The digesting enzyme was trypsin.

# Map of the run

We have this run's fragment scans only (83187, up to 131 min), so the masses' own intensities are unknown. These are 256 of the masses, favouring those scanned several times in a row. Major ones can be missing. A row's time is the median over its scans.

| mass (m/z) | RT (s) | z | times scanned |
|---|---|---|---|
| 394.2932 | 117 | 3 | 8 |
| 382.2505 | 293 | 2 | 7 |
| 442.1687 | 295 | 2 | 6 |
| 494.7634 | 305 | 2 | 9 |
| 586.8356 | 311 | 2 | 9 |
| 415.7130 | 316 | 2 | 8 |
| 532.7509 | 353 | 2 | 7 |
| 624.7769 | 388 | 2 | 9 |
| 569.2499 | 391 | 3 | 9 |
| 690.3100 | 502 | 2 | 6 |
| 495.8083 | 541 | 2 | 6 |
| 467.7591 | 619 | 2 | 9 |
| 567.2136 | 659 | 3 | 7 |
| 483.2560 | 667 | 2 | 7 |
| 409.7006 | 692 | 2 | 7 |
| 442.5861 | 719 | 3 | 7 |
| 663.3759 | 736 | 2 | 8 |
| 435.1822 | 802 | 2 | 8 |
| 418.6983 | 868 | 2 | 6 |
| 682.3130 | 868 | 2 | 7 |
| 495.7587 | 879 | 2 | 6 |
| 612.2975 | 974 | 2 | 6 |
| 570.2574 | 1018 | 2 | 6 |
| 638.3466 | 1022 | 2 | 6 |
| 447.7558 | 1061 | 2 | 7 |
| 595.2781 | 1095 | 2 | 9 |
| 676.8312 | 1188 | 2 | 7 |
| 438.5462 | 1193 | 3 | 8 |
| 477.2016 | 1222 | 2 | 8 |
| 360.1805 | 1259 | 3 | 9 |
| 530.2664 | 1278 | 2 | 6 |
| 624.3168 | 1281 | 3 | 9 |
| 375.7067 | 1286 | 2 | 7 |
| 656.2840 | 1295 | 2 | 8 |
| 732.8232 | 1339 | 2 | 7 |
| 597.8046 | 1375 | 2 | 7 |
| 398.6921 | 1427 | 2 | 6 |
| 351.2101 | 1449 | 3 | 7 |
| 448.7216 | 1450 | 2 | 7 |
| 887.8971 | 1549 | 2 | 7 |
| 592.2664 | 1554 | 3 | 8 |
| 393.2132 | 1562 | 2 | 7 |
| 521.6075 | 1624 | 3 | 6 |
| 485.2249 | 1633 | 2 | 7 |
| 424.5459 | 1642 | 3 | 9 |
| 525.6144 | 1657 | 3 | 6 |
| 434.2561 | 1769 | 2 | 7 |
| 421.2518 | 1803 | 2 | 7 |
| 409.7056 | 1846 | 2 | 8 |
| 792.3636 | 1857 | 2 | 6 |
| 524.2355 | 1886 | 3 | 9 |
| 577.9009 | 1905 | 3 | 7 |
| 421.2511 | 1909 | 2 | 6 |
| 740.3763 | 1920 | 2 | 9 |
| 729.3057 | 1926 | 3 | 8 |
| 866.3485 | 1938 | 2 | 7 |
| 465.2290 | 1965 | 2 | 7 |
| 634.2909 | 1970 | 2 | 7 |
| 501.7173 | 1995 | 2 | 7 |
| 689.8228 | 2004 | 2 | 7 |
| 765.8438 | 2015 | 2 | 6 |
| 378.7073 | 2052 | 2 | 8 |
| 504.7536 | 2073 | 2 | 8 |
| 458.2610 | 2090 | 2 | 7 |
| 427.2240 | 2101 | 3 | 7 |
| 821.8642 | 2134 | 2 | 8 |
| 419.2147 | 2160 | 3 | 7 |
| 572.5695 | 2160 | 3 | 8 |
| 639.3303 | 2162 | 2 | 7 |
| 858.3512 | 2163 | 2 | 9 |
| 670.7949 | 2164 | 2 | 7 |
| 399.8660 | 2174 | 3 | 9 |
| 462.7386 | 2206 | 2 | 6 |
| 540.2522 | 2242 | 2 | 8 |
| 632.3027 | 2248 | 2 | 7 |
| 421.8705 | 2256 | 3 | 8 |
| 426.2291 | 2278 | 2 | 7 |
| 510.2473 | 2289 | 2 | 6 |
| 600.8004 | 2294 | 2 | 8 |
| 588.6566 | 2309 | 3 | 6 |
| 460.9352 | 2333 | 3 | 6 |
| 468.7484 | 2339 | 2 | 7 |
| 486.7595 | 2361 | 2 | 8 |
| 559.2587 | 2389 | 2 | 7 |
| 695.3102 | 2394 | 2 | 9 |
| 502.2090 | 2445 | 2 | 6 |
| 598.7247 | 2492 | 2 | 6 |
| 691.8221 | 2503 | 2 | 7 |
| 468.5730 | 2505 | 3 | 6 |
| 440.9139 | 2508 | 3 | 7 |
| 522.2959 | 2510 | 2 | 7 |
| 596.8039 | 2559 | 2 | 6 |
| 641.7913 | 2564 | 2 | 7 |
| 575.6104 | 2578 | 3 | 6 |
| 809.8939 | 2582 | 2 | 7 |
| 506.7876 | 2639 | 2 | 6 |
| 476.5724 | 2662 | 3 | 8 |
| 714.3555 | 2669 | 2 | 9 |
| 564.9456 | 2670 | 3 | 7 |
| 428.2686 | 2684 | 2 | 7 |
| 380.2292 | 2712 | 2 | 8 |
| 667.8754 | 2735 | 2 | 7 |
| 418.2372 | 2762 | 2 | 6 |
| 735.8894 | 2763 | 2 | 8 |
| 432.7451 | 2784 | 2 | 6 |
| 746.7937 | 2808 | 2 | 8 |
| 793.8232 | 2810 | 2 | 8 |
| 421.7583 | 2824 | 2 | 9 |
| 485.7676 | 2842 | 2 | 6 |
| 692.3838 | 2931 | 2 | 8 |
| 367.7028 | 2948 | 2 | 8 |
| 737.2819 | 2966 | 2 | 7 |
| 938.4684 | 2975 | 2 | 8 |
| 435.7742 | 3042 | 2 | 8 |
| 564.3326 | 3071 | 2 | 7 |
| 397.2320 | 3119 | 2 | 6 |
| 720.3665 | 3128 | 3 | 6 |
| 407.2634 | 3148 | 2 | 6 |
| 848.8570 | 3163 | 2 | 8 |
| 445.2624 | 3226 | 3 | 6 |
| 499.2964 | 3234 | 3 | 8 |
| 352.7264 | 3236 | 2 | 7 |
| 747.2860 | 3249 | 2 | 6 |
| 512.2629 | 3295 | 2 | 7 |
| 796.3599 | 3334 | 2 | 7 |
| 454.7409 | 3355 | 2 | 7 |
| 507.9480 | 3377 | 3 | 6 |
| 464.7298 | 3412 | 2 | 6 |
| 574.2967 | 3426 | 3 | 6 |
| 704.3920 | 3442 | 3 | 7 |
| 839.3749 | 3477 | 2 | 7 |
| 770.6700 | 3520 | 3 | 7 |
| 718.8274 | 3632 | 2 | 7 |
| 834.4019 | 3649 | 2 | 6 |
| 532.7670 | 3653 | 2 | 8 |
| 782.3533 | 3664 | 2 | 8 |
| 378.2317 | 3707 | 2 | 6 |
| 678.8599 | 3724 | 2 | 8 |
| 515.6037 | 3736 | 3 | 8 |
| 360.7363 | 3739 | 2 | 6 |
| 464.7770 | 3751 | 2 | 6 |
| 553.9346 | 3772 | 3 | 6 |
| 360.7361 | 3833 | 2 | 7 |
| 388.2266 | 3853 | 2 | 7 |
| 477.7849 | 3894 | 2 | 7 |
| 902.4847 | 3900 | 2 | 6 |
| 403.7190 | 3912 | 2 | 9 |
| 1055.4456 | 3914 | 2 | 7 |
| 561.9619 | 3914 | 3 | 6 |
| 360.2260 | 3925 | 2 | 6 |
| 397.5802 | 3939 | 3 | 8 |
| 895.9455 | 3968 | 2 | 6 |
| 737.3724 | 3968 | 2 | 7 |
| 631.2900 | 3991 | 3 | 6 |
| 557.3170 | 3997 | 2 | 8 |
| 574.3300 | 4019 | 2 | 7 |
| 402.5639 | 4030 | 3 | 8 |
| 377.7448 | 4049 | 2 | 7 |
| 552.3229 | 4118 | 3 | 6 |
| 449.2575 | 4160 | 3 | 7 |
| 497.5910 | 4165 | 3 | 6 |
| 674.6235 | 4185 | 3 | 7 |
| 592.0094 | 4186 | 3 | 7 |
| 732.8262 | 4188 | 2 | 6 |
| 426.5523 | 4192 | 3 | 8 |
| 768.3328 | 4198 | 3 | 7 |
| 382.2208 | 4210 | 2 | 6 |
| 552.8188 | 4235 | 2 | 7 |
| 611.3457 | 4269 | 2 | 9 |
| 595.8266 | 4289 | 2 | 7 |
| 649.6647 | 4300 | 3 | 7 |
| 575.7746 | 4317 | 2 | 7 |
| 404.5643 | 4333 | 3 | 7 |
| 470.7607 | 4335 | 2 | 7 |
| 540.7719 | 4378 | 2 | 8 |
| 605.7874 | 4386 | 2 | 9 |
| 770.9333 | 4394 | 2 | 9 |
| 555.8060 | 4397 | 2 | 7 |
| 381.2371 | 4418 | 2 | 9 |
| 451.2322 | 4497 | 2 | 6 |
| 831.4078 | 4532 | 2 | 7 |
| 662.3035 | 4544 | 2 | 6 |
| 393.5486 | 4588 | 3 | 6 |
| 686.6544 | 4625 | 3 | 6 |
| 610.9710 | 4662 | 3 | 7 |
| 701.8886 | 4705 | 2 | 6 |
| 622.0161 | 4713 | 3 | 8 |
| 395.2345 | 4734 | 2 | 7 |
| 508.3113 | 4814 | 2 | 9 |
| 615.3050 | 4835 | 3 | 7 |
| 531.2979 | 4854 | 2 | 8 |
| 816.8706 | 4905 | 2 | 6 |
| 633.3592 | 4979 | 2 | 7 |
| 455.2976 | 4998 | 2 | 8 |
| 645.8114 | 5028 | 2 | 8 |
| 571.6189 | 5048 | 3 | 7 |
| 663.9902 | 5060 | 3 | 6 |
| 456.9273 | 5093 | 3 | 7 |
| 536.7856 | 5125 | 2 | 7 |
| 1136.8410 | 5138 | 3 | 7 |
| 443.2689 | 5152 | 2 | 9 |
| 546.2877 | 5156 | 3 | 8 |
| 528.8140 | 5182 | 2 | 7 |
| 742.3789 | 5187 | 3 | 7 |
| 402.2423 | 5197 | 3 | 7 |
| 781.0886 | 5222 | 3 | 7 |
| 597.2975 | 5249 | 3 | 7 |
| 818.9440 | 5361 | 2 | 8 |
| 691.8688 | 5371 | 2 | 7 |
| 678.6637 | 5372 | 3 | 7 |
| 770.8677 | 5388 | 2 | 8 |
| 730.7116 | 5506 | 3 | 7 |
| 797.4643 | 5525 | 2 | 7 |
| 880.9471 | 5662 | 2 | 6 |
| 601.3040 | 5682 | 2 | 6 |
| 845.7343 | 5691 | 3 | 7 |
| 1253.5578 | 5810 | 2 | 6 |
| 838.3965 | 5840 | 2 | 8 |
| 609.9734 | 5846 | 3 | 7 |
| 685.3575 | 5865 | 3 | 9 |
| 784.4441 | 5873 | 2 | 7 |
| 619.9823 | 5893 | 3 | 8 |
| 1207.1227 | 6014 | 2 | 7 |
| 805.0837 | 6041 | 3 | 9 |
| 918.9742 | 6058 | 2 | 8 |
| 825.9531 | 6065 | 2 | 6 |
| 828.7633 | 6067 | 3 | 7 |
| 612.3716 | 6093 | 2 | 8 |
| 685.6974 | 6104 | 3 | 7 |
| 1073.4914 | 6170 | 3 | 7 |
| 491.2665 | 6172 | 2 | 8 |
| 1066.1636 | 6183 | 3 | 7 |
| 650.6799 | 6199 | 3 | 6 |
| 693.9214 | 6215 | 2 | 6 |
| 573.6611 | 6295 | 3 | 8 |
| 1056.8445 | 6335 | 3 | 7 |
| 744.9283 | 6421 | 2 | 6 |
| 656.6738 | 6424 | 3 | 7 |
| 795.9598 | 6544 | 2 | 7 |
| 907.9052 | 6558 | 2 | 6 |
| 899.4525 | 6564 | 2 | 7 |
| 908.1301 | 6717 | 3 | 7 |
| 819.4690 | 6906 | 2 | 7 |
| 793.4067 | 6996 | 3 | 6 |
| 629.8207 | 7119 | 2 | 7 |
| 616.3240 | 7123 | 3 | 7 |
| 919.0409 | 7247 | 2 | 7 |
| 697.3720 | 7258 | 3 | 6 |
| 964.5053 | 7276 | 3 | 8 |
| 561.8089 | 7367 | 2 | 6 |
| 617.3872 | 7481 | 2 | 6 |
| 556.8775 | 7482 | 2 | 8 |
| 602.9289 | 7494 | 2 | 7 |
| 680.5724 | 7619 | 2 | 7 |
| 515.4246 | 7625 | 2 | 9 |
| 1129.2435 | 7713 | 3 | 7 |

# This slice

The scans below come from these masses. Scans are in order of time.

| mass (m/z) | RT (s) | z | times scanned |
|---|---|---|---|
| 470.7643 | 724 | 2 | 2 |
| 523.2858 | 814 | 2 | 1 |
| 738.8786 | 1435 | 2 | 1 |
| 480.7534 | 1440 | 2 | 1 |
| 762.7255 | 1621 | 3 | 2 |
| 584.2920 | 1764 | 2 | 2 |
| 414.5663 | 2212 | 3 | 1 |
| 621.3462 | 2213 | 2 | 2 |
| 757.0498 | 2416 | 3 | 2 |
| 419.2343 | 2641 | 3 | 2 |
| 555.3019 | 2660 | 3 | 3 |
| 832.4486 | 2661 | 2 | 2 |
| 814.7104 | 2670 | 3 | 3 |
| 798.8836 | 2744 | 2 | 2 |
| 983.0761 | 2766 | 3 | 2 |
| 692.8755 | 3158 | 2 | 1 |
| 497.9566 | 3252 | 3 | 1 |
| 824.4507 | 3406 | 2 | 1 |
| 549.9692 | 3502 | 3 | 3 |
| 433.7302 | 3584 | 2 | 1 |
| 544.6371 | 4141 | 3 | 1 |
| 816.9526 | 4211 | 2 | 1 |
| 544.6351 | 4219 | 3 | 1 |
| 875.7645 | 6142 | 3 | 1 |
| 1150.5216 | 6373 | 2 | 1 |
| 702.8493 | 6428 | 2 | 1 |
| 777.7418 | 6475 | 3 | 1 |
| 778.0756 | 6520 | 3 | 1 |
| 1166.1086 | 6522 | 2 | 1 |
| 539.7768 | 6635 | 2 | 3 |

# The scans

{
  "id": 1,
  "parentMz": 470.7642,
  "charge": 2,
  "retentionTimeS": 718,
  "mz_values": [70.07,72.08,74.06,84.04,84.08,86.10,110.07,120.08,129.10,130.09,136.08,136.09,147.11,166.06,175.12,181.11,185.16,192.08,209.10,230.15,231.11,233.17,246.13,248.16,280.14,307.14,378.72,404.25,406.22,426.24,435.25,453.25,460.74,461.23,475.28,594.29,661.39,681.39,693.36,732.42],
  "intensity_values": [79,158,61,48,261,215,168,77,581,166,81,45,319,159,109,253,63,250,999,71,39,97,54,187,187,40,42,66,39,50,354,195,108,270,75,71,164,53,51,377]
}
Explained peaks:
209.10	b2
129.10	y1-H2O
732.42	y8
435.25	y9++
147.11	y1
84.08	immonium K-NH3
181.11	a2
280.14	b3
248.16	y2
110.07	immonium H
130.09	y1-NH3
661.39	y7
72.08	immonium V
475.28	y5
594.29	b7
230.15	y2-H2O
404.25	y4
74.06	immonium T
693.36	b8
426.24	y9-H2O++
Candidate: AHASVAGVTK, probability 0.99

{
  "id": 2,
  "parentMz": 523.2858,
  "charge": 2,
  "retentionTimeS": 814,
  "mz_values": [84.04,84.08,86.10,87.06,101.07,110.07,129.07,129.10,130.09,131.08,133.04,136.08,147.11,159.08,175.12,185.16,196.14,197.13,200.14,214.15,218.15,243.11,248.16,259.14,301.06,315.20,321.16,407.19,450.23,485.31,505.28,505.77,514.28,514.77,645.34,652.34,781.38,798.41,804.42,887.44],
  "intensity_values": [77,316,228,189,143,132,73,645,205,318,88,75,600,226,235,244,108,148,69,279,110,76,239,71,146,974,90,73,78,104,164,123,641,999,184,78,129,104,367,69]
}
Explained peaks:
514.77	p-NH3++
129.10	y1-H2O
514.28	p-H2O++
147.11	y1
804.42	y7
84.08	immonium K-NH3
214.15	a2
248.16	y2
86.10	immonium L/I
130.09	y1-NH3
101.07	a1
781.38	b7-NH3
798.41	b7
652.34	b6-NH3
450.23	b8++
84.04	immonium E-H2O
Candidate: QIGVRDETK, probability 0.90

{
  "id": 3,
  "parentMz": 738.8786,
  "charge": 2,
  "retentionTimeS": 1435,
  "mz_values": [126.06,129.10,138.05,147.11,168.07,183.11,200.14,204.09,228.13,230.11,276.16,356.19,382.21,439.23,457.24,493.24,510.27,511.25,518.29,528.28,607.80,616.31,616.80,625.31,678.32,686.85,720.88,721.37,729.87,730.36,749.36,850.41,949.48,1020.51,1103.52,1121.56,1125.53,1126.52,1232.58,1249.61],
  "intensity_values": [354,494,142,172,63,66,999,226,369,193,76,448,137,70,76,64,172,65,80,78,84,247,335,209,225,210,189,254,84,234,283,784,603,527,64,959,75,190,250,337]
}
Explained peaks:
200.14	a2
1121.56	y10
850.41	y7
949.48	y8
1020.51	y9
129.10	y1-H2O
356.19	b3
228.13	b2
1249.61	y11
616.80	y11-NH3++
749.36	y6
616.31	y11-H2O++
730.36	p-NH3++
678.32	y5
625.31	y11++
230.11	QT internal
147.11	y1
510.27	b5-H2O
729.87	p-H2O++
518.29	y4
528.28	b5
457.24	b4
439.23	b4-H2O
511.25	b5-NH3
Candidate: NLQTAVTAC(+57.02)NKEK, probability 0.99

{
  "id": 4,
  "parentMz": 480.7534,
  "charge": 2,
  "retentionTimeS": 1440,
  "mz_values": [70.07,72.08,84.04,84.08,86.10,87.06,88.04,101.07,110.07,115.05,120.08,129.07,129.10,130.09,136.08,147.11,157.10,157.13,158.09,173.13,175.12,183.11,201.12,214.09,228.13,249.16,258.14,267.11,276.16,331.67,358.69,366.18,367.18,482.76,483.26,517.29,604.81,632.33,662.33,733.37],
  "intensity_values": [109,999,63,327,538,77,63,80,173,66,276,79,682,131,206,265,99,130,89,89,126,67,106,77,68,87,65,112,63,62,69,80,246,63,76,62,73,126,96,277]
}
Explained peaks:
72.08	immonium V
129.10	y1-H2O
84.08	immonium K-NH3
733.37	y7
147.11	y1
130.09	y1-NH3
632.33	y6
101.07	a2
129.07	b2
228.13	b3
258.14	y2-H2O
276.16	y2
84.04	immonium E-H2O
88.04	immonium D
517.29	y5
Candidate: AGVTDAAVEK, probability 0.99

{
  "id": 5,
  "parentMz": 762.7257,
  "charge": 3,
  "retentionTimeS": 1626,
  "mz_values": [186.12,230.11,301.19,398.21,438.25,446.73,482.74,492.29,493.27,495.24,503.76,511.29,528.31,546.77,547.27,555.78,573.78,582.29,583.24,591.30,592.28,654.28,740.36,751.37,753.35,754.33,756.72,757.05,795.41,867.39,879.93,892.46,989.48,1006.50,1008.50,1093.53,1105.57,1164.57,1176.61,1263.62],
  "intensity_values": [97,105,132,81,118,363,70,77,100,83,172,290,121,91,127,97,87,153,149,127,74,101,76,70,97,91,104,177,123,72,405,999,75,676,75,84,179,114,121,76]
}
Explained peaks:
892.46	y8
1006.50	y9
879.93	y17++
446.73	y8++
511.29	b5-NH3
1105.57	y10
757.05	p-NH3+++
503.76	y9++
582.29	b12-H2O++
583.24	PGNQGE internal
301.19	y3
591.30	b12++
547.27	b11-NH3++
795.41	y7
1176.61	y11
528.31	b5
438.25	y4
1164.57	b12-NH3
230.11	b2
756.72	p-H2O+++
555.78	b11++
186.12	GK internal
546.77	b11-H2O++
1093.53	b11-NH3
495.24	y9-NH3++
398.21	y7++
1263.62	b13-NH3
989.48	y9-NH3
592.28	PTQQH internal
482.74	b10-NH3++
Candidate: QTGKLPGNQGEAVNPTQQHGPK, probability 0.90

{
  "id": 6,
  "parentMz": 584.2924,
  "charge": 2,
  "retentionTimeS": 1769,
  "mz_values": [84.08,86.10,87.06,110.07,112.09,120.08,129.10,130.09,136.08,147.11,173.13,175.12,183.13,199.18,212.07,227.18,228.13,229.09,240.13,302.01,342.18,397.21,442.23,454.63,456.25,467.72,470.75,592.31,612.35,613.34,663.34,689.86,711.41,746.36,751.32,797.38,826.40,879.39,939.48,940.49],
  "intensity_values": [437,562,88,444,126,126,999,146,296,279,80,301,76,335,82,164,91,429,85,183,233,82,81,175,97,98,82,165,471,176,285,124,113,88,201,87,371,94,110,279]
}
Explained peaks:
86.10	immonium L/I
229.09	b2
826.40	y8
175.12	y1
136.08	immonium Y
663.34	y7
342.18	b3
592.31	y6
112.09	immonium R-NH3
87.06	a1
212.07	b2-NH3
Candidate: NNLYATGTTGR, probability 0.99

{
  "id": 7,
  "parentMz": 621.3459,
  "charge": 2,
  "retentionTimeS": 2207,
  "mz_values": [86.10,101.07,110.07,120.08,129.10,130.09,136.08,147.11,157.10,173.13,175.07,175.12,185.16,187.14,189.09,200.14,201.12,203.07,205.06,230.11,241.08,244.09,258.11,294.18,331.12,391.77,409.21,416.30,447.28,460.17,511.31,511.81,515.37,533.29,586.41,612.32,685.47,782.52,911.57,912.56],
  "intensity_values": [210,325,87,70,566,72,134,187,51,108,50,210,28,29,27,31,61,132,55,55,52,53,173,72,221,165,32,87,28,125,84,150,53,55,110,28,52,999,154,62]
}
Explained peaks:
782.52	y7
101.07	immonium Q
331.12	b3
86.10	immonium L/I
175.12	y1
258.11	QE internal
391.77	y7++
911.57	y8
511.81	y9-NH3++
203.07	b2
460.17	b4
586.41	y5
416.30	y3
511.31	y9-H2O++
230.11	QE-CO internal
244.09	DQ internal
515.37	y4
685.47	y6
175.07	a2
447.28	y8-H2O++
Candidate: SDQEPVAVLKR, probability 0.99

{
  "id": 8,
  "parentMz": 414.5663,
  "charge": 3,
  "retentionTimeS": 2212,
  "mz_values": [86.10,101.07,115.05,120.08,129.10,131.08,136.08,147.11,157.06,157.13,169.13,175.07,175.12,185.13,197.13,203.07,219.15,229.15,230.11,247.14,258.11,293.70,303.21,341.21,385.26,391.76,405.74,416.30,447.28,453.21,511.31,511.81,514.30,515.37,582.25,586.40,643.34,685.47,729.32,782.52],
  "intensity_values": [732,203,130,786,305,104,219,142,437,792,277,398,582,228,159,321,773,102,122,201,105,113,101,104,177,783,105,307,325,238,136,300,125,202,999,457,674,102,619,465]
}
Same neutral mass as scan 7, at another charge and at about the same time. Recurring here: scan 7's b2, y1, y3, y4, y5, y6, y7 and y7++.
Explained peaks:
391.76	y7++
86.10	immonium L/I
175.12	y1
782.52	y7
586.40	y5
175.07	a2
447.28	y8-H2O++
203.07	b2
416.30	y3
511.81	y9-NH3++
101.07	immonium Q
515.37	y4
511.31	y9-H2O++
293.70	y5++
685.47	y6
303.21	y2
Candidate: SDQEPVAVLKR, probability 0.99

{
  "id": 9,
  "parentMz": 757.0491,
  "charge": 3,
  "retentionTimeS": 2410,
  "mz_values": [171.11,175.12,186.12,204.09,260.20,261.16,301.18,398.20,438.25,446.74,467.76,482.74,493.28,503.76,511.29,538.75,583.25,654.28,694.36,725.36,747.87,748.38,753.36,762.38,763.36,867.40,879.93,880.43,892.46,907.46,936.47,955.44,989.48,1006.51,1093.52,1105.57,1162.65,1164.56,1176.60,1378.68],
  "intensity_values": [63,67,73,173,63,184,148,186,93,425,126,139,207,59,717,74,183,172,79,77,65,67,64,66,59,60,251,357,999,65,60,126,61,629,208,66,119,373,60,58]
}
Relative to scan 5, the neutral mass is about 17.03 Da lighter. The peaks in common include scan 5's y4, y8, y8++, y9, y9++, y10, y11 and y17++. Moved by the same mass: that scan's b5 to 511.29.
Explained peaks:
892.46	y8
511.29	b5
1006.51	y9
446.74	y8++
1164.56	b12
880.43	y17++ iso1
879.93	y17++
1093.52	b11
493.28	b5-H2O
398.20	b4
583.25	PGNQGE internal
301.18	y3
482.74	b10++
438.25	y4
694.36	y6
538.75	b11-NH3++
186.12	GK internal
1105.57	y10
762.38	b8-NH3
907.46	b9
171.11	AV internal
989.48	y9-NH3
936.47	y18++
1176.60	y11
503.76	y9++
Candidate: (-17.03)-QTGKLPGNQGEAVNPTQQHGPK, probability 0.99

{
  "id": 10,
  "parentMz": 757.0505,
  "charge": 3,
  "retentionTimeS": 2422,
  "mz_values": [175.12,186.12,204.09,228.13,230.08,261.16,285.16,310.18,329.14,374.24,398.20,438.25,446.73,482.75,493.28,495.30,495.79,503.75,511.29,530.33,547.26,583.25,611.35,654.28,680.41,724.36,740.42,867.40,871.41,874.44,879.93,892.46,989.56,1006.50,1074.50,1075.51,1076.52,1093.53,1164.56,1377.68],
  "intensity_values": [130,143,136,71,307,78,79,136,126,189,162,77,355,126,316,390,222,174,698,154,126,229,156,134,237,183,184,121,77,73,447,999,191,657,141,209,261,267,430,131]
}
Same precursor as scan 9 and at about the same time. Shared peaks include that scan's b11, b12, y4, y8, y8++, y9, y9++ and y17++.
Explained peaks:
892.46	y8
511.29	b5
1006.50	y9
879.93	y17++
1164.56	b12
446.73	y8++
493.28	b5-H2O
1093.53	b11
1076.52	b11-H2O iso1
583.25	PGNQGE internal
1075.51	b11-H2O
503.75	y9++
398.20	b4
186.12	GK internal
1377.68	b14
547.26	b11++
482.75	b10++
285.16	AVN internal
438.25	y4
871.41	y17-NH3++
874.44	y8-H2O
Candidate: (-17.03)-QTGKLPGNQGEAVNPTQQHGPK, probability 0.90

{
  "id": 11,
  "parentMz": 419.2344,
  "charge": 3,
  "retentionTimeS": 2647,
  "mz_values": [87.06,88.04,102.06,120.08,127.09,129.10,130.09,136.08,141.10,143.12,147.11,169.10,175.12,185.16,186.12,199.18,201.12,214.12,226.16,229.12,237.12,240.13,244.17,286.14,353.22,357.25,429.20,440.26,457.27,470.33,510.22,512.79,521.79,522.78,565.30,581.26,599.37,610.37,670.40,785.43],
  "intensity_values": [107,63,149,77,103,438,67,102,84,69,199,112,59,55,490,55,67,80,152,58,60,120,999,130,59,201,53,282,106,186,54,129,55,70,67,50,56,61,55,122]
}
Explained peaks:
244.17	y2
186.12	a2
129.10	y1-H2O
357.25	y3
147.11	y1
470.33	y4
226.16	y2-H2O
102.06	immonium E
512.79	y9-H2O++
785.43	y7
87.06	a1
457.27	y8++
214.12	b2
201.12	VE-CO internal
130.09	y1-NH3
88.04	immonium D
229.12	VE internal
599.37	y5
521.79	y9++
429.20	DAEL internal
Candidate: NVEKDAELLPK, probability 0.99

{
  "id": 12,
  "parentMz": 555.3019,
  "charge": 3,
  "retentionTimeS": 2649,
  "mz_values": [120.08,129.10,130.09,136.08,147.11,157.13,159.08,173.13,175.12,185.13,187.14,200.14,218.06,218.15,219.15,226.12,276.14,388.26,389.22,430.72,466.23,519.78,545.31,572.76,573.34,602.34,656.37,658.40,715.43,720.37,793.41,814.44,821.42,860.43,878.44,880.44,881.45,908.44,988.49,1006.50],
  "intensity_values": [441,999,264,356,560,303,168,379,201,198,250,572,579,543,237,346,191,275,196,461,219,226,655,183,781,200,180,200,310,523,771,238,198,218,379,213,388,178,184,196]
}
Explained peaks:
129.10	y1-H2O
573.34	y6
545.31	b5
200.14	y2-H2O
147.11	y1
218.15	y2
720.37	y7
430.72	y9-H2O++
878.44	y9
157.13	IA-CO internal
388.26	y4
130.09	y1-NH3
814.44	y9-CH4SO
466.23	y10-H2O++
860.43	y9-H2O
658.40	b6
185.13	IA internal
821.42	y8
1006.50	y11
276.14	b2
988.49	y11-H2O
656.37	y7-CH4SO
159.08	GT internal
Candidate: M(+15.99)KVGIIGAGTM(+15.99)GQGIAK, probability 0.99

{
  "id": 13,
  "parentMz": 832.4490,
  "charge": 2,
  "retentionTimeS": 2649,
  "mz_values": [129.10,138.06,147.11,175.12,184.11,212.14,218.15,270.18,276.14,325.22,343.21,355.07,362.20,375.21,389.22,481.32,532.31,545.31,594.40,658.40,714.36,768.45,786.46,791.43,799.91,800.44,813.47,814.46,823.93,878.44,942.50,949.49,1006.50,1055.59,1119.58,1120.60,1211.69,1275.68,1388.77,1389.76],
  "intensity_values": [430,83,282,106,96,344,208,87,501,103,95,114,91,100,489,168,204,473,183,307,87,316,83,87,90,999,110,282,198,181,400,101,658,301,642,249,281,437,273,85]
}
Same neutral mass as scan 12, at another charge and at about the same time. Shared peaks include scan 12's b2, b5, b6, y1, y2, y9 and y11.
Explained peaks:
800.44	p-CH4SO++
1006.50	y11
1119.58	y12
276.14	b2
545.31	b5
129.10	y1-H2O
942.50	y11-CH4SO
212.14	b2-CH4SO
768.45	b8-H2O
658.40	b6
1055.59	y12-CH4SO
147.11	y1
1388.77	y15
218.15	y2
823.93	p-NH3++
594.40	b6-CH4SO
878.44	y9
481.32	b5-CH4SO
949.49	y10
375.21	b3
270.18	VGI internal
786.46	b8
Candidate: M(+15.99)KVGIIGAGTM(+15.99)GQGIAK, probability 0.99

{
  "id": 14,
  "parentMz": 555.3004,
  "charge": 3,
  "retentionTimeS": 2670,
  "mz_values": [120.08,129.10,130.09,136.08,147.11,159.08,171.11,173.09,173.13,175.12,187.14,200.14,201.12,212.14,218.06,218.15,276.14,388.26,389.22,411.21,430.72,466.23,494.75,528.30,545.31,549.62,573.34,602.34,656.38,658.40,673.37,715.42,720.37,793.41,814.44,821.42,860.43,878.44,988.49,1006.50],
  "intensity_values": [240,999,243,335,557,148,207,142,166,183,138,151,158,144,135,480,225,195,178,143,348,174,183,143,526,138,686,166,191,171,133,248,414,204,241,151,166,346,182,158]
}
The same neutral mass as scan 13, in a different charge state and at about the same time. Shared peaks include scan 13's b2, b5, y1, y2, y9 and y11.
Explained peaks:
129.10	y1-H2O
573.34	y6
147.11	y1
545.31	b5
218.15	y2
720.37	y7
430.72	y9-H2O++
878.44	y9
715.42	b7
130.09	y1-NH3
814.44	y9-CH4SO
276.14	b2
171.11	GI internal
388.26	y4
656.38	y7-CH4SO
494.75	y11-H2O++
988.49	y11-H2O
860.43	y9-H2O
1006.50	y11
201.12	y2-NH3
200.14	y2-H2O
821.42	y8
159.08	GT internal
212.14	b2-CH4SO
411.21	y8++
549.62	p-NH3+++
Candidate: M(+15.99)KVGIIGAGTM(+15.99)GQGIAK, probability 0.99

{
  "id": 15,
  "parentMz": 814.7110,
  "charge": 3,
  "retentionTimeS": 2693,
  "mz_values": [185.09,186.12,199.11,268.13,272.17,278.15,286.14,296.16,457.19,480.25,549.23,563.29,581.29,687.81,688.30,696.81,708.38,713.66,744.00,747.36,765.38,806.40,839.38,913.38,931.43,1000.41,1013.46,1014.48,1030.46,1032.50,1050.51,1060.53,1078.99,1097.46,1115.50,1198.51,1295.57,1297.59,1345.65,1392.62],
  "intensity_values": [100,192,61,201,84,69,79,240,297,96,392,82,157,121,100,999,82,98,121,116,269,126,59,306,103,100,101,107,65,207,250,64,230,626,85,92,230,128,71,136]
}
Explained peaks:
696.81	y12++
1097.46	y9
549.23	y9++
913.38	y7
457.19	y7++
765.38	b8
1050.51	b11
296.16	TPP internal
1078.99	y20++
1295.57	y11
1032.50	b11-H2O
268.13	b3-H2O
581.29	b6
1392.62	y12
687.81	y12-H2O++
747.36	b8-H2O
931.43	y17++
185.09	b2
1000.41	y8
688.30	y12-NH3++
480.25	b5
1198.51	y10
272.17	y2
563.29	b6-H2O
286.14	b3
1345.65	b14
278.15	TPP-H2O internal
1030.46	y19++
199.11	TP internal
839.38	y15++
Candidate: PSTPPTPSPSTPPTPSPSC(+57.02)C(+57.02)HPR, probability 0.99

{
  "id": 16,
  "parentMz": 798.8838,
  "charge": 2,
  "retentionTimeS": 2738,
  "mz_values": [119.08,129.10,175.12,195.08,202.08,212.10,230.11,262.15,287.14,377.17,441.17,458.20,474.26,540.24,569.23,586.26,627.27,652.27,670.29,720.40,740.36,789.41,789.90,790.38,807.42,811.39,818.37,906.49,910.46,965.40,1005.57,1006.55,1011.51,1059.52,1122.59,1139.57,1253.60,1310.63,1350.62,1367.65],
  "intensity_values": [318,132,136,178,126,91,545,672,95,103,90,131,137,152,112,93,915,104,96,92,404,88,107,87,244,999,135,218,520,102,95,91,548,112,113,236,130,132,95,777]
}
Explained peaks:
811.39	y7
627.27	y5
1367.65	y13
262.15	y2
1011.51	y9
230.11	b2
910.46	y8
740.36	y6
1139.57	y10
540.24	y4
175.12	y1
1310.63	y12
458.20	b5
1253.60	y11
569.23	b6-NH3
377.17	y3
287.14	b3
1350.62	y13-NH3
586.26	b6
212.10	b2-H2O
441.17	b5-NH3
Candidate: TQGGNQTVAISYDSR, probability 0.99

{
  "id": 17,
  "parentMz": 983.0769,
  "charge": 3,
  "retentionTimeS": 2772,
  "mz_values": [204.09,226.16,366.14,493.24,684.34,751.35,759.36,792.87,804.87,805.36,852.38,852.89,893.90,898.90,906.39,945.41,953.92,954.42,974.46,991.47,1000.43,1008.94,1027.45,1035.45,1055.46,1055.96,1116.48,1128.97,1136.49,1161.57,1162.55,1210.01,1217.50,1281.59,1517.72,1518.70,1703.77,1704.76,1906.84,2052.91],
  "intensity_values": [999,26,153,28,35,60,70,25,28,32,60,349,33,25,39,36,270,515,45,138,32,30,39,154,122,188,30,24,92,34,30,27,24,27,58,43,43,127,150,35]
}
Explained peaks: no assignments
Candidate: unidentified

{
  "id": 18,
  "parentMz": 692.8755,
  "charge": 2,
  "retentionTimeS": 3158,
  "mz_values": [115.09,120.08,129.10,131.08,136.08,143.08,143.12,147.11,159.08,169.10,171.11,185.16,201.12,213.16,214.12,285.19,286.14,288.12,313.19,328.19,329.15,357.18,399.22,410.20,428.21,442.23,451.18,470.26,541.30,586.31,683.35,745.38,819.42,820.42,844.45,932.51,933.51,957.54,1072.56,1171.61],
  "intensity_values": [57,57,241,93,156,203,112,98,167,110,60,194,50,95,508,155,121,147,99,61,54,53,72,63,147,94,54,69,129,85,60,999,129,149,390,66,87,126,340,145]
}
Explained peaks:
745.38	y8
214.12	b3
844.45	y9
1072.56	y11
129.10	y1-H2O
143.08	b2
185.16	IV-CO internal
159.08	TG internal
285.19	a4
428.21	b5
541.30	b6
957.54	y10
286.14	AVN(+0.98) internal
143.12	AV-CO internal
313.19	b4
147.11	y1
213.16	IV internal
131.08	TG-CO internal
399.22	AVN(+0.98)I internal
410.20	b5-H2O
328.19	VN(+0.98)I internal
171.11	AV internal
115.09	a2
357.18	AAVN(+0.98) internal
201.12	y2-NH3
Candidate: AAAVN(+0.98)IVPNSTGAAK, probability 0.99

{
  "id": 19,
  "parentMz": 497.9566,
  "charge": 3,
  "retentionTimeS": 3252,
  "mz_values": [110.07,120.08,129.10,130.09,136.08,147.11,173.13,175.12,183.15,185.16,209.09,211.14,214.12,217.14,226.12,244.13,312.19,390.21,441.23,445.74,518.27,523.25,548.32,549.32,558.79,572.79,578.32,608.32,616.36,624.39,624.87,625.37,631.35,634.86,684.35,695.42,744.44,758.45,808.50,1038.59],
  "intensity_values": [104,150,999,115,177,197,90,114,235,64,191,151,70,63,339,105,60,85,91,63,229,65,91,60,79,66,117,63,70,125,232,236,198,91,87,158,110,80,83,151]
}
Explained peaks:
129.10	y1-H2O
226.12	b2-H2O
625.37	y12++ iso1
624.87	y12++
147.11	y1
695.42	y7
1038.59	y10
624.39	y6
130.09	y1-NH3
244.13	b2
110.07	immonium H
441.23	PLTE internal
684.35	b6
808.50	y8
558.79	b11-NH3++
616.36	y12-NH3++
312.19	PLT internal
Candidate: DKPLTEIAGHAIVK, probability 0.90

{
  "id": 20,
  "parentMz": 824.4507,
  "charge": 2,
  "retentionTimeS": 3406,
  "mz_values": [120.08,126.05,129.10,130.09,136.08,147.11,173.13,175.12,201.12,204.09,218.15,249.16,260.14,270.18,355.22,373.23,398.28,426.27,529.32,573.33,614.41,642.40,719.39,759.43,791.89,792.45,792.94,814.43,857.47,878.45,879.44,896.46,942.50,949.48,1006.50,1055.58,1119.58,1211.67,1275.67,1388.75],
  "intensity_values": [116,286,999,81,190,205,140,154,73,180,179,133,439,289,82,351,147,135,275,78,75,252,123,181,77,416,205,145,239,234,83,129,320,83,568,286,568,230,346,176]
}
Compared with scan 14, the neutral mass is about 15.99 Da lighter. Recurring here: that scan's y1, y2, y6, y9 and y11. Shifted by that mass: scan 14's b2 to 260.14, b5 to 529.32.
Explained peaks:
129.10	y1-H2O
1006.50	y11
1119.58	y12
260.14	b2
792.45	p-CH4SO++
942.50	y11-CH4SO
270.18	VGI internal
1055.58	y12-CH4SO
529.32	b5
642.40	b6
878.45	y9
147.11	y1
218.15	y2
1388.75	y15
398.28	KVGI internal
949.48	y10
130.09	y1-NH3
573.33	y6
614.41	a6
201.12	y2-NH3
Candidate: MKVGIIGAGTM(+15.99)GQGIAK, probability 0.99

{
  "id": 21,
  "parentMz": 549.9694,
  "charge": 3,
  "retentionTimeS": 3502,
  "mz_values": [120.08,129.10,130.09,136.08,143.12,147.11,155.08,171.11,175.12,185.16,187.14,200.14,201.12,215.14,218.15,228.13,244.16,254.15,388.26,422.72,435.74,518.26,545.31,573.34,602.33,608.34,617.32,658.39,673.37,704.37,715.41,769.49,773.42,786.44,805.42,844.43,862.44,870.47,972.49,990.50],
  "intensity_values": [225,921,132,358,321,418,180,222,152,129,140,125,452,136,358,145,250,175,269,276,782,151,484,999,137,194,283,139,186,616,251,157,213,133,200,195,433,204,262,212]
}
The same neutral mass as scan 20, in a different charge state, but 2 min later. A modification may sit on another residue here, which would move the fragments between the two sites. Shared peaks include that scan's y1, y2 and y6.
Explained peaks:
573.34	y6
129.10	y1-H2O
704.37	y7
545.31	b5
201.12	y2-NH3
862.44	y9
147.11	y1
218.15	y2
143.12	GI-CO internal
422.72	y9-H2O++
388.26	y4
972.49	y11-H2O
715.41	b7
171.11	GI internal
990.50	y11
805.42	y8
844.43	y9-H2O
658.39	b6
786.44	b8
130.09	y1-NH3
200.14	y2-H2O
Candidate: M(+15.99)KVGIIGAGTMGQGIAK, probability 0.99

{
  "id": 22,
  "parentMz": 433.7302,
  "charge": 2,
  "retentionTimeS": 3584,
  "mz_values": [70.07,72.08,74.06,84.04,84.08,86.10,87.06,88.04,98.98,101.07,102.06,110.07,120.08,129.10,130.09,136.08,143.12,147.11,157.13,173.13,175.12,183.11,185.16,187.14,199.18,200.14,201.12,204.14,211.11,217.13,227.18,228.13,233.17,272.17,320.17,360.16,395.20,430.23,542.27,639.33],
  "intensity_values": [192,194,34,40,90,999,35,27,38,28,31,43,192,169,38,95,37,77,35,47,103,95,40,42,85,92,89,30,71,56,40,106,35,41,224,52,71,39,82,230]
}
Explained peaks:
86.10	immonium L/I
639.33	y5
320.17	y5++
70.07	immonium P
120.08	immonium F
228.13	b2
175.12	y1
136.08	immonium Y
200.14	a2
542.27	y4
211.11	b2-NH3
395.20	y3
87.06	immonium N
Candidate: INPFGYR, probability 0.90

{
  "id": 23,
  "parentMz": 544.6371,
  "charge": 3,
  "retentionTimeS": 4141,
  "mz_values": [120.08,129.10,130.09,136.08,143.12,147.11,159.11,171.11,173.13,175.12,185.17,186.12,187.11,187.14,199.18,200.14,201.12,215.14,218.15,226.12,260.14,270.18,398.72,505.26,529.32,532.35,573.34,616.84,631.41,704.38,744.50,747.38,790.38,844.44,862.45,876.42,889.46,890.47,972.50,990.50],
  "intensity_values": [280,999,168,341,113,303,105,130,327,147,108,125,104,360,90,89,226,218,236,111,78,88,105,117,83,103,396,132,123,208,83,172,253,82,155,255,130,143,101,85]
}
Against scan 21, this peptide measures about 16.00 Da lighter. The peaks in common include scan 21's y1, y2, y6, y7, y9 and y11. Moved by the same mass: that scan's b5 to 529.32.
Explained peaks:
129.10	y1-H2O
573.34	y6
147.11	y1
218.15	y2
201.12	y2-NH3
704.38	y7
130.09	y1-NH3
862.45	y9
972.50	y11-H2O
200.14	y2-H2O
270.18	VGI internal
990.50	y11
529.32	b5
844.44	y9-H2O
260.14	b2
Candidate: MKVGIIGAGTMGQGIAK, probability 0.99

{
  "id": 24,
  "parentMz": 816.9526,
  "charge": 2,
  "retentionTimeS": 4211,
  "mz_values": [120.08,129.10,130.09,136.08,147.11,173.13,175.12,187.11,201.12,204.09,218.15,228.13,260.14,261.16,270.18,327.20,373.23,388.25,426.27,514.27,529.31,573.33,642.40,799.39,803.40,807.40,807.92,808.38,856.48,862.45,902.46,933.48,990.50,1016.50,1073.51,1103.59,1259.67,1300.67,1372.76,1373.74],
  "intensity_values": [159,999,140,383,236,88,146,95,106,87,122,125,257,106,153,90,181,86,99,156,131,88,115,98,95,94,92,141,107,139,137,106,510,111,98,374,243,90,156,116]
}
Explained peaks:
129.10	y1-H2O
990.50	y11
1103.59	y12
260.14	b2
147.11	y1
1372.76	y15
270.18	VGI internal
130.09	y1-NH3
862.45	y9
529.31	b5
218.15	y2
642.40	b6
933.48	y10
201.12	y2-NH3
573.33	y6
388.25	y4
Candidate: MKVGIIGAGTMGQGIAK as its M+1 isotope, probability 0.99

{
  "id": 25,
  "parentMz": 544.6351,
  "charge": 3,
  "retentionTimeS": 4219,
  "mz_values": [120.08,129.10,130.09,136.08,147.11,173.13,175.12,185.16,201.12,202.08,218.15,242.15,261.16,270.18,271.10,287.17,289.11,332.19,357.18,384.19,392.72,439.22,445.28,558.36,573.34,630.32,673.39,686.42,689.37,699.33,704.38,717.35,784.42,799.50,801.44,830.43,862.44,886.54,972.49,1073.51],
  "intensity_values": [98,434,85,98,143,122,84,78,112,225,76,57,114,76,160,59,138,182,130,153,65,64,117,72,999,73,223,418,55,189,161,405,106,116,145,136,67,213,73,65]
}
Same precursor as scan 23. Recurring here: that scan's y1, y2, y6, y7 and y9.
Explained peaks:
573.34	y6
129.10	y1-H2O
704.38	y7
147.11	y1
201.12	y2-NH3
130.09	y1-NH3
270.18	VGI internal
218.15	y2
972.49	y11-H2O
862.44	y9
287.17	y6++
242.15	IGA internal
Candidate: MKVGIIGAGTMGQGIAK, probability 0.90
Further peaks fit a co-eluting peptide: SRIESGSLQDLIANK (3+, m/z 544.30): y2 261.16, y3 332.19, y4 445.28, y5 558.36, b6 630.32, y6 673.39, b7 717.35, y7 801.44, b8 830.43

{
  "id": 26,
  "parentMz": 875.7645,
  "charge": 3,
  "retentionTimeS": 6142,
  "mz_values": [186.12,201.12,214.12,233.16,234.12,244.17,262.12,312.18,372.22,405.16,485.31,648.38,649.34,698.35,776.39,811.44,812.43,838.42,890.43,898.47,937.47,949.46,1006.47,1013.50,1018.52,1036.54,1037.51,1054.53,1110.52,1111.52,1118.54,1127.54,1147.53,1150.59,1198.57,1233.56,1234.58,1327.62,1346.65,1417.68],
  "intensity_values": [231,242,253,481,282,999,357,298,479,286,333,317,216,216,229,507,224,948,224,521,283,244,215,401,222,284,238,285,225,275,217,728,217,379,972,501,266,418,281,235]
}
Explained peaks:
838.42	y8
811.44	b9
1150.59	b13-NH3
312.18	y2
1054.53	b12
234.12	b5-H2O++
1111.52	y10
214.12	AAA internal
1037.51	b12-NH3
698.35	b8
1006.47	b21-NH3++
Candidate: RAADAAAAIGEGLQ(+0.98)AFC(+57.02)IPGSVADHR, probability 0.40; or RAADAAAAIGEGLQAFC(+57.02)IPGSVADHR as its M+1 isotope, probability 0.15
A deamidated peptide is hard to tell from a heavier isotope of the unmodified one.

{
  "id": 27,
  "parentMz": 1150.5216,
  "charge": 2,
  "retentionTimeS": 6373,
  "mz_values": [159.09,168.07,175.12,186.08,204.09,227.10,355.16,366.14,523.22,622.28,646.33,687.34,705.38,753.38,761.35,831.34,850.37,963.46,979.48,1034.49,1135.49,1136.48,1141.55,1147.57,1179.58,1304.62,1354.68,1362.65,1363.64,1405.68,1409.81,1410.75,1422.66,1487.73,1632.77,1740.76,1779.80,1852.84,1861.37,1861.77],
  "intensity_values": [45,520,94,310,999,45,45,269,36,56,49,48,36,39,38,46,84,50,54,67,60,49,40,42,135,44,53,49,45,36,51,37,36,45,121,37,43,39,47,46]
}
Explained peaks:
1632.77	y17
850.37	y10
1034.49	y12
963.46	y11
1147.57	y13
Candidate: AM(+15.99)TAFEPDC(+57.02)IIALGGGSAMDAGK as its M+1 isotope, probability 0.60

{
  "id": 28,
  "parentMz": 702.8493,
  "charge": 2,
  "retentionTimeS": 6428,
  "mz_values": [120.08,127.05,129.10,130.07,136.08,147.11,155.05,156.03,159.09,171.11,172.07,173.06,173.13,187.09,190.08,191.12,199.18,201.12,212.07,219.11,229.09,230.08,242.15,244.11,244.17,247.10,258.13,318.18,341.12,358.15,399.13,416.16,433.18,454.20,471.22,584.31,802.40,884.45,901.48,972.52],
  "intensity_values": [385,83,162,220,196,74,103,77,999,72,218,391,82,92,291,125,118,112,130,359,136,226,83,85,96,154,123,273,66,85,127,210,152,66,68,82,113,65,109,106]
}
Explained peaks:
159.09	immonium W
173.06	y2-NH3
120.08	immonium F
219.11	b2
190.08	y2
318.18	b3
230.08	y3-NH3
172.07	y2-H2O
416.16	y4-NH3
247.10	y3
433.18	y4
229.09	y3-H2O
191.12	a2
258.13	AW internal
802.40	b7
901.48	b8
972.52	b9
244.11	WG internal
358.15	WGN internal
242.15	LQ internal
171.11	AV internal
471.22	QENV internal
884.45	b8-NH3
Candidate: FAVLQENVAWGNG, probability 0.99

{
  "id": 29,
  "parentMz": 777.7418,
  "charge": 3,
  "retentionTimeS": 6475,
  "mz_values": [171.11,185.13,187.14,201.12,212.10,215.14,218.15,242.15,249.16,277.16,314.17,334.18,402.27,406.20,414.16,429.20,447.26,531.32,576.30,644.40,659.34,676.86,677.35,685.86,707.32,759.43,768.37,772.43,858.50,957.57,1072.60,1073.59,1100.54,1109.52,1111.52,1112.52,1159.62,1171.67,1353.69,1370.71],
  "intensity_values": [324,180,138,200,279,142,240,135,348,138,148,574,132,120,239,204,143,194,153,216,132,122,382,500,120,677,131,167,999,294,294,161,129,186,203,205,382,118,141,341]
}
Explained peaks:
858.50	y8
759.43	y7
334.18	b3
685.86	y13++
1159.62	y11
677.35	b6
249.16	YI-CO internal
1370.71	y13
171.11	b2
1072.60	y10
957.57	y9
212.10	NP internal
218.15	y2
414.16	PNSD internal
644.40	y6
429.20	DVVD internal
201.12	y2-NH3
531.32	y5
185.13	AI internal
772.43	b7-H2O
576.30	b5
314.17	DVV internal
447.26	b4
215.14	TL internal
1353.69	y13-NH3
277.16	YI internal
187.14	TL-CO internal
402.27	y4
659.34	b6-H2O
676.86	y13-H2O++
406.20	YIE internal
Candidate: AVYIETLGNPNSDVVDIEAIAK, probability 0.50; or AVYIETLGNPNSDVVDIEALAK, probability 0.50
These differ only by I and L, which have the same mass.

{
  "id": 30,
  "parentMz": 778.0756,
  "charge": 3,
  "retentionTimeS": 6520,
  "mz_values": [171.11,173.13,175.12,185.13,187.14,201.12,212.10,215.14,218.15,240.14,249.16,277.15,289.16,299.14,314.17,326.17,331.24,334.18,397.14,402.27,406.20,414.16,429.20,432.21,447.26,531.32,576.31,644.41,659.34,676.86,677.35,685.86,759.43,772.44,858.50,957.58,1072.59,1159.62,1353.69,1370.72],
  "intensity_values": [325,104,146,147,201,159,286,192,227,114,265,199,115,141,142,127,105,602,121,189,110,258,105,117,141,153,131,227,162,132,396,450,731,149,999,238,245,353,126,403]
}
Explained peaks:
858.50	y8
759.43	y7
334.18	b3
685.86	y13++
1370.72	y13
677.35	b6
1159.62	y11
171.11	b2
212.10	NP internal
249.16	YI-CO internal
414.16	PNSD internal
1072.59	y10
957.58	y9
218.15	y2
644.41	y6
187.14	TL-CO internal
277.15	YI internal
215.14	TL internal
402.27	y4
659.34	b6-H2O
201.12	y2-NH3
531.32	y5
185.13	AI internal
314.17	DVV internal
447.26	b4
299.14	PNS internal
676.86	y13-H2O++
576.31	b5
1353.69	y13-NH3
331.24	y3
429.20	DVVD internal
Candidate: AVYIETLGNPNSDVVDIEAIAK as its M+1 isotope, probability 0.50; or AVYIETLGNPNSDVVDIEALAK as its M+1 isotope, probability 0.50
These differ only by I and L, which have the same mass.

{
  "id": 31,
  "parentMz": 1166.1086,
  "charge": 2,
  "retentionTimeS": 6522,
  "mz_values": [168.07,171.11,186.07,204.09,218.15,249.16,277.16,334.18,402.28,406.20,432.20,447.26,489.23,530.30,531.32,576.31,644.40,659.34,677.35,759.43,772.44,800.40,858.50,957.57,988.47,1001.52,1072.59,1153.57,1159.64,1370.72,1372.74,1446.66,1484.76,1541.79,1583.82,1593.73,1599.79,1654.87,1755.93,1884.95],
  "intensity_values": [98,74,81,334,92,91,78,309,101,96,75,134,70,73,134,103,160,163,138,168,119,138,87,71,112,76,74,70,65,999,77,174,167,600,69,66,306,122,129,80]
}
Explained peaks:
1370.72	y13
1541.79	y15
334.18	b3
759.43	y7
1484.76	y14
659.34	b6-H2O
644.40	y6
677.35	b6
531.32	y5
447.26	b4
1755.93	y17
1654.87	y16
772.44	b7-H2O
576.31	b5
402.28	y4
406.20	YIE internal
218.15	y2
249.16	YI-CO internal
858.50	y8
1884.95	y18
277.16	YI internal
171.11	b2
1072.59	y10
957.57	y9
1159.64	y11
Candidate: AVYIETLGNPNSDVVDIEAIAK, probability 0.50; or AVYIETLGNPNSDVVDIEALAK, probability 0.50
These differ only by I and L, which have the same mass.

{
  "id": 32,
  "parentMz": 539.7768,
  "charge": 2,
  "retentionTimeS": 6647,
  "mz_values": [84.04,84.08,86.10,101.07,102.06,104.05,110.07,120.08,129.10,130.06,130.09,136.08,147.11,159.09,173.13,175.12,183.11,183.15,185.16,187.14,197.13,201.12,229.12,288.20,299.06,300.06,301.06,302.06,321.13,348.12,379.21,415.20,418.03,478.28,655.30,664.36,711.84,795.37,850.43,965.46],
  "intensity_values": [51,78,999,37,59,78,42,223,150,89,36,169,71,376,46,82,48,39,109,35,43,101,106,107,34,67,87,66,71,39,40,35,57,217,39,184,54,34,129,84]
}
Explained peaks:
86.10	immonium L/I
159.09	immonium W
120.08	immonium F
478.28	y4
664.36	y5
850.43	y6
229.12	b2
201.12	a2
965.46	y7
415.20	b3
Candidate: IDWWGFRV, probability 0.98

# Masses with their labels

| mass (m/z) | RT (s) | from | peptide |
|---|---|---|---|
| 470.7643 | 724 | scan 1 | AHASVAGVTK |
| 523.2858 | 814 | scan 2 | QIGVRDETK |
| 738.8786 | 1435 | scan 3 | NLQTAVTAC(+57.02)NKEK |
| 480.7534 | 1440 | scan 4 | AGVTDAAVEK |
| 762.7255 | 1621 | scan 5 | QTGKLPGNQGEAVNPTQQHGPK |
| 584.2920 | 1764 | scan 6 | NNLYATGTTGR |
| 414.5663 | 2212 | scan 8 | SDQEPVAVLKR |
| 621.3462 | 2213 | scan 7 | SDQEPVAVLKR |
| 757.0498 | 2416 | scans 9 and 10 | (-17.03)-QTGKLPGNQGEAVNPTQQHGPK |
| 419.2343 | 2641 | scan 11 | NVEKDAELLPK |
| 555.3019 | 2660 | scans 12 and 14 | M(+15.99)KVGIIGAGTM(+15.99)GQGIAK |
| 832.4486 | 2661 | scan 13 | M(+15.99)KVGIIGAGTM(+15.99)GQGIAK |
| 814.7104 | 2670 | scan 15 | PSTPPTPSPSTPPTPSPSC(+57.02)C(+57.02)HPR |
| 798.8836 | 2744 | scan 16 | TQGGNQTVAISYDSR |
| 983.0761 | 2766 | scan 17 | unlabelled |
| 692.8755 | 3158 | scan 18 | AAAVN(+0.98)IVPNSTGAAK |
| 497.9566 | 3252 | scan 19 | DKPLTEIAGHAIVK |
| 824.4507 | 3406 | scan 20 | MKVGIIGAGTM(+15.99)GQGIAK |
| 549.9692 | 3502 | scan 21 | M(+15.99)KVGIIGAGTMGQGIAK |
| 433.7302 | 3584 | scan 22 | INPFGYR |
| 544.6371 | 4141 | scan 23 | MKVGIIGAGTMGQGIAK |
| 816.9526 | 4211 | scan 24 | MKVGIIGAGTMGQGIAK as its M+1 isotope |
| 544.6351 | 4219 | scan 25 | MKVGIIGAGTMGQGIAK |
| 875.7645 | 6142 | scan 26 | RAADAAAAIGEGLQ(+0.98)AFC(+57.02)IPGSVADHR (only a guess) |
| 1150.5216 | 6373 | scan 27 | AM(+15.99)TAFEPDC(+57.02)IIALGGGSAMDAGK as its M+1 isotope (uncertain) |
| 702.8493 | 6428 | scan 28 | FAVLQENVAWGNG |
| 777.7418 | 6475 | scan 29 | AVYIETLGNPNSDVVDIEAIAK (I or L uncertain) |
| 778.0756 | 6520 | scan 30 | AVYIETLGNPNSDVVDIEAIAK as its M+1 isotope (I or L uncertain) |
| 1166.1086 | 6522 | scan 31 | AVYIETLGNPNSDVVDIEAIAK (I or L uncertain) |
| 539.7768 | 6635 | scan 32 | IDWWGFRV |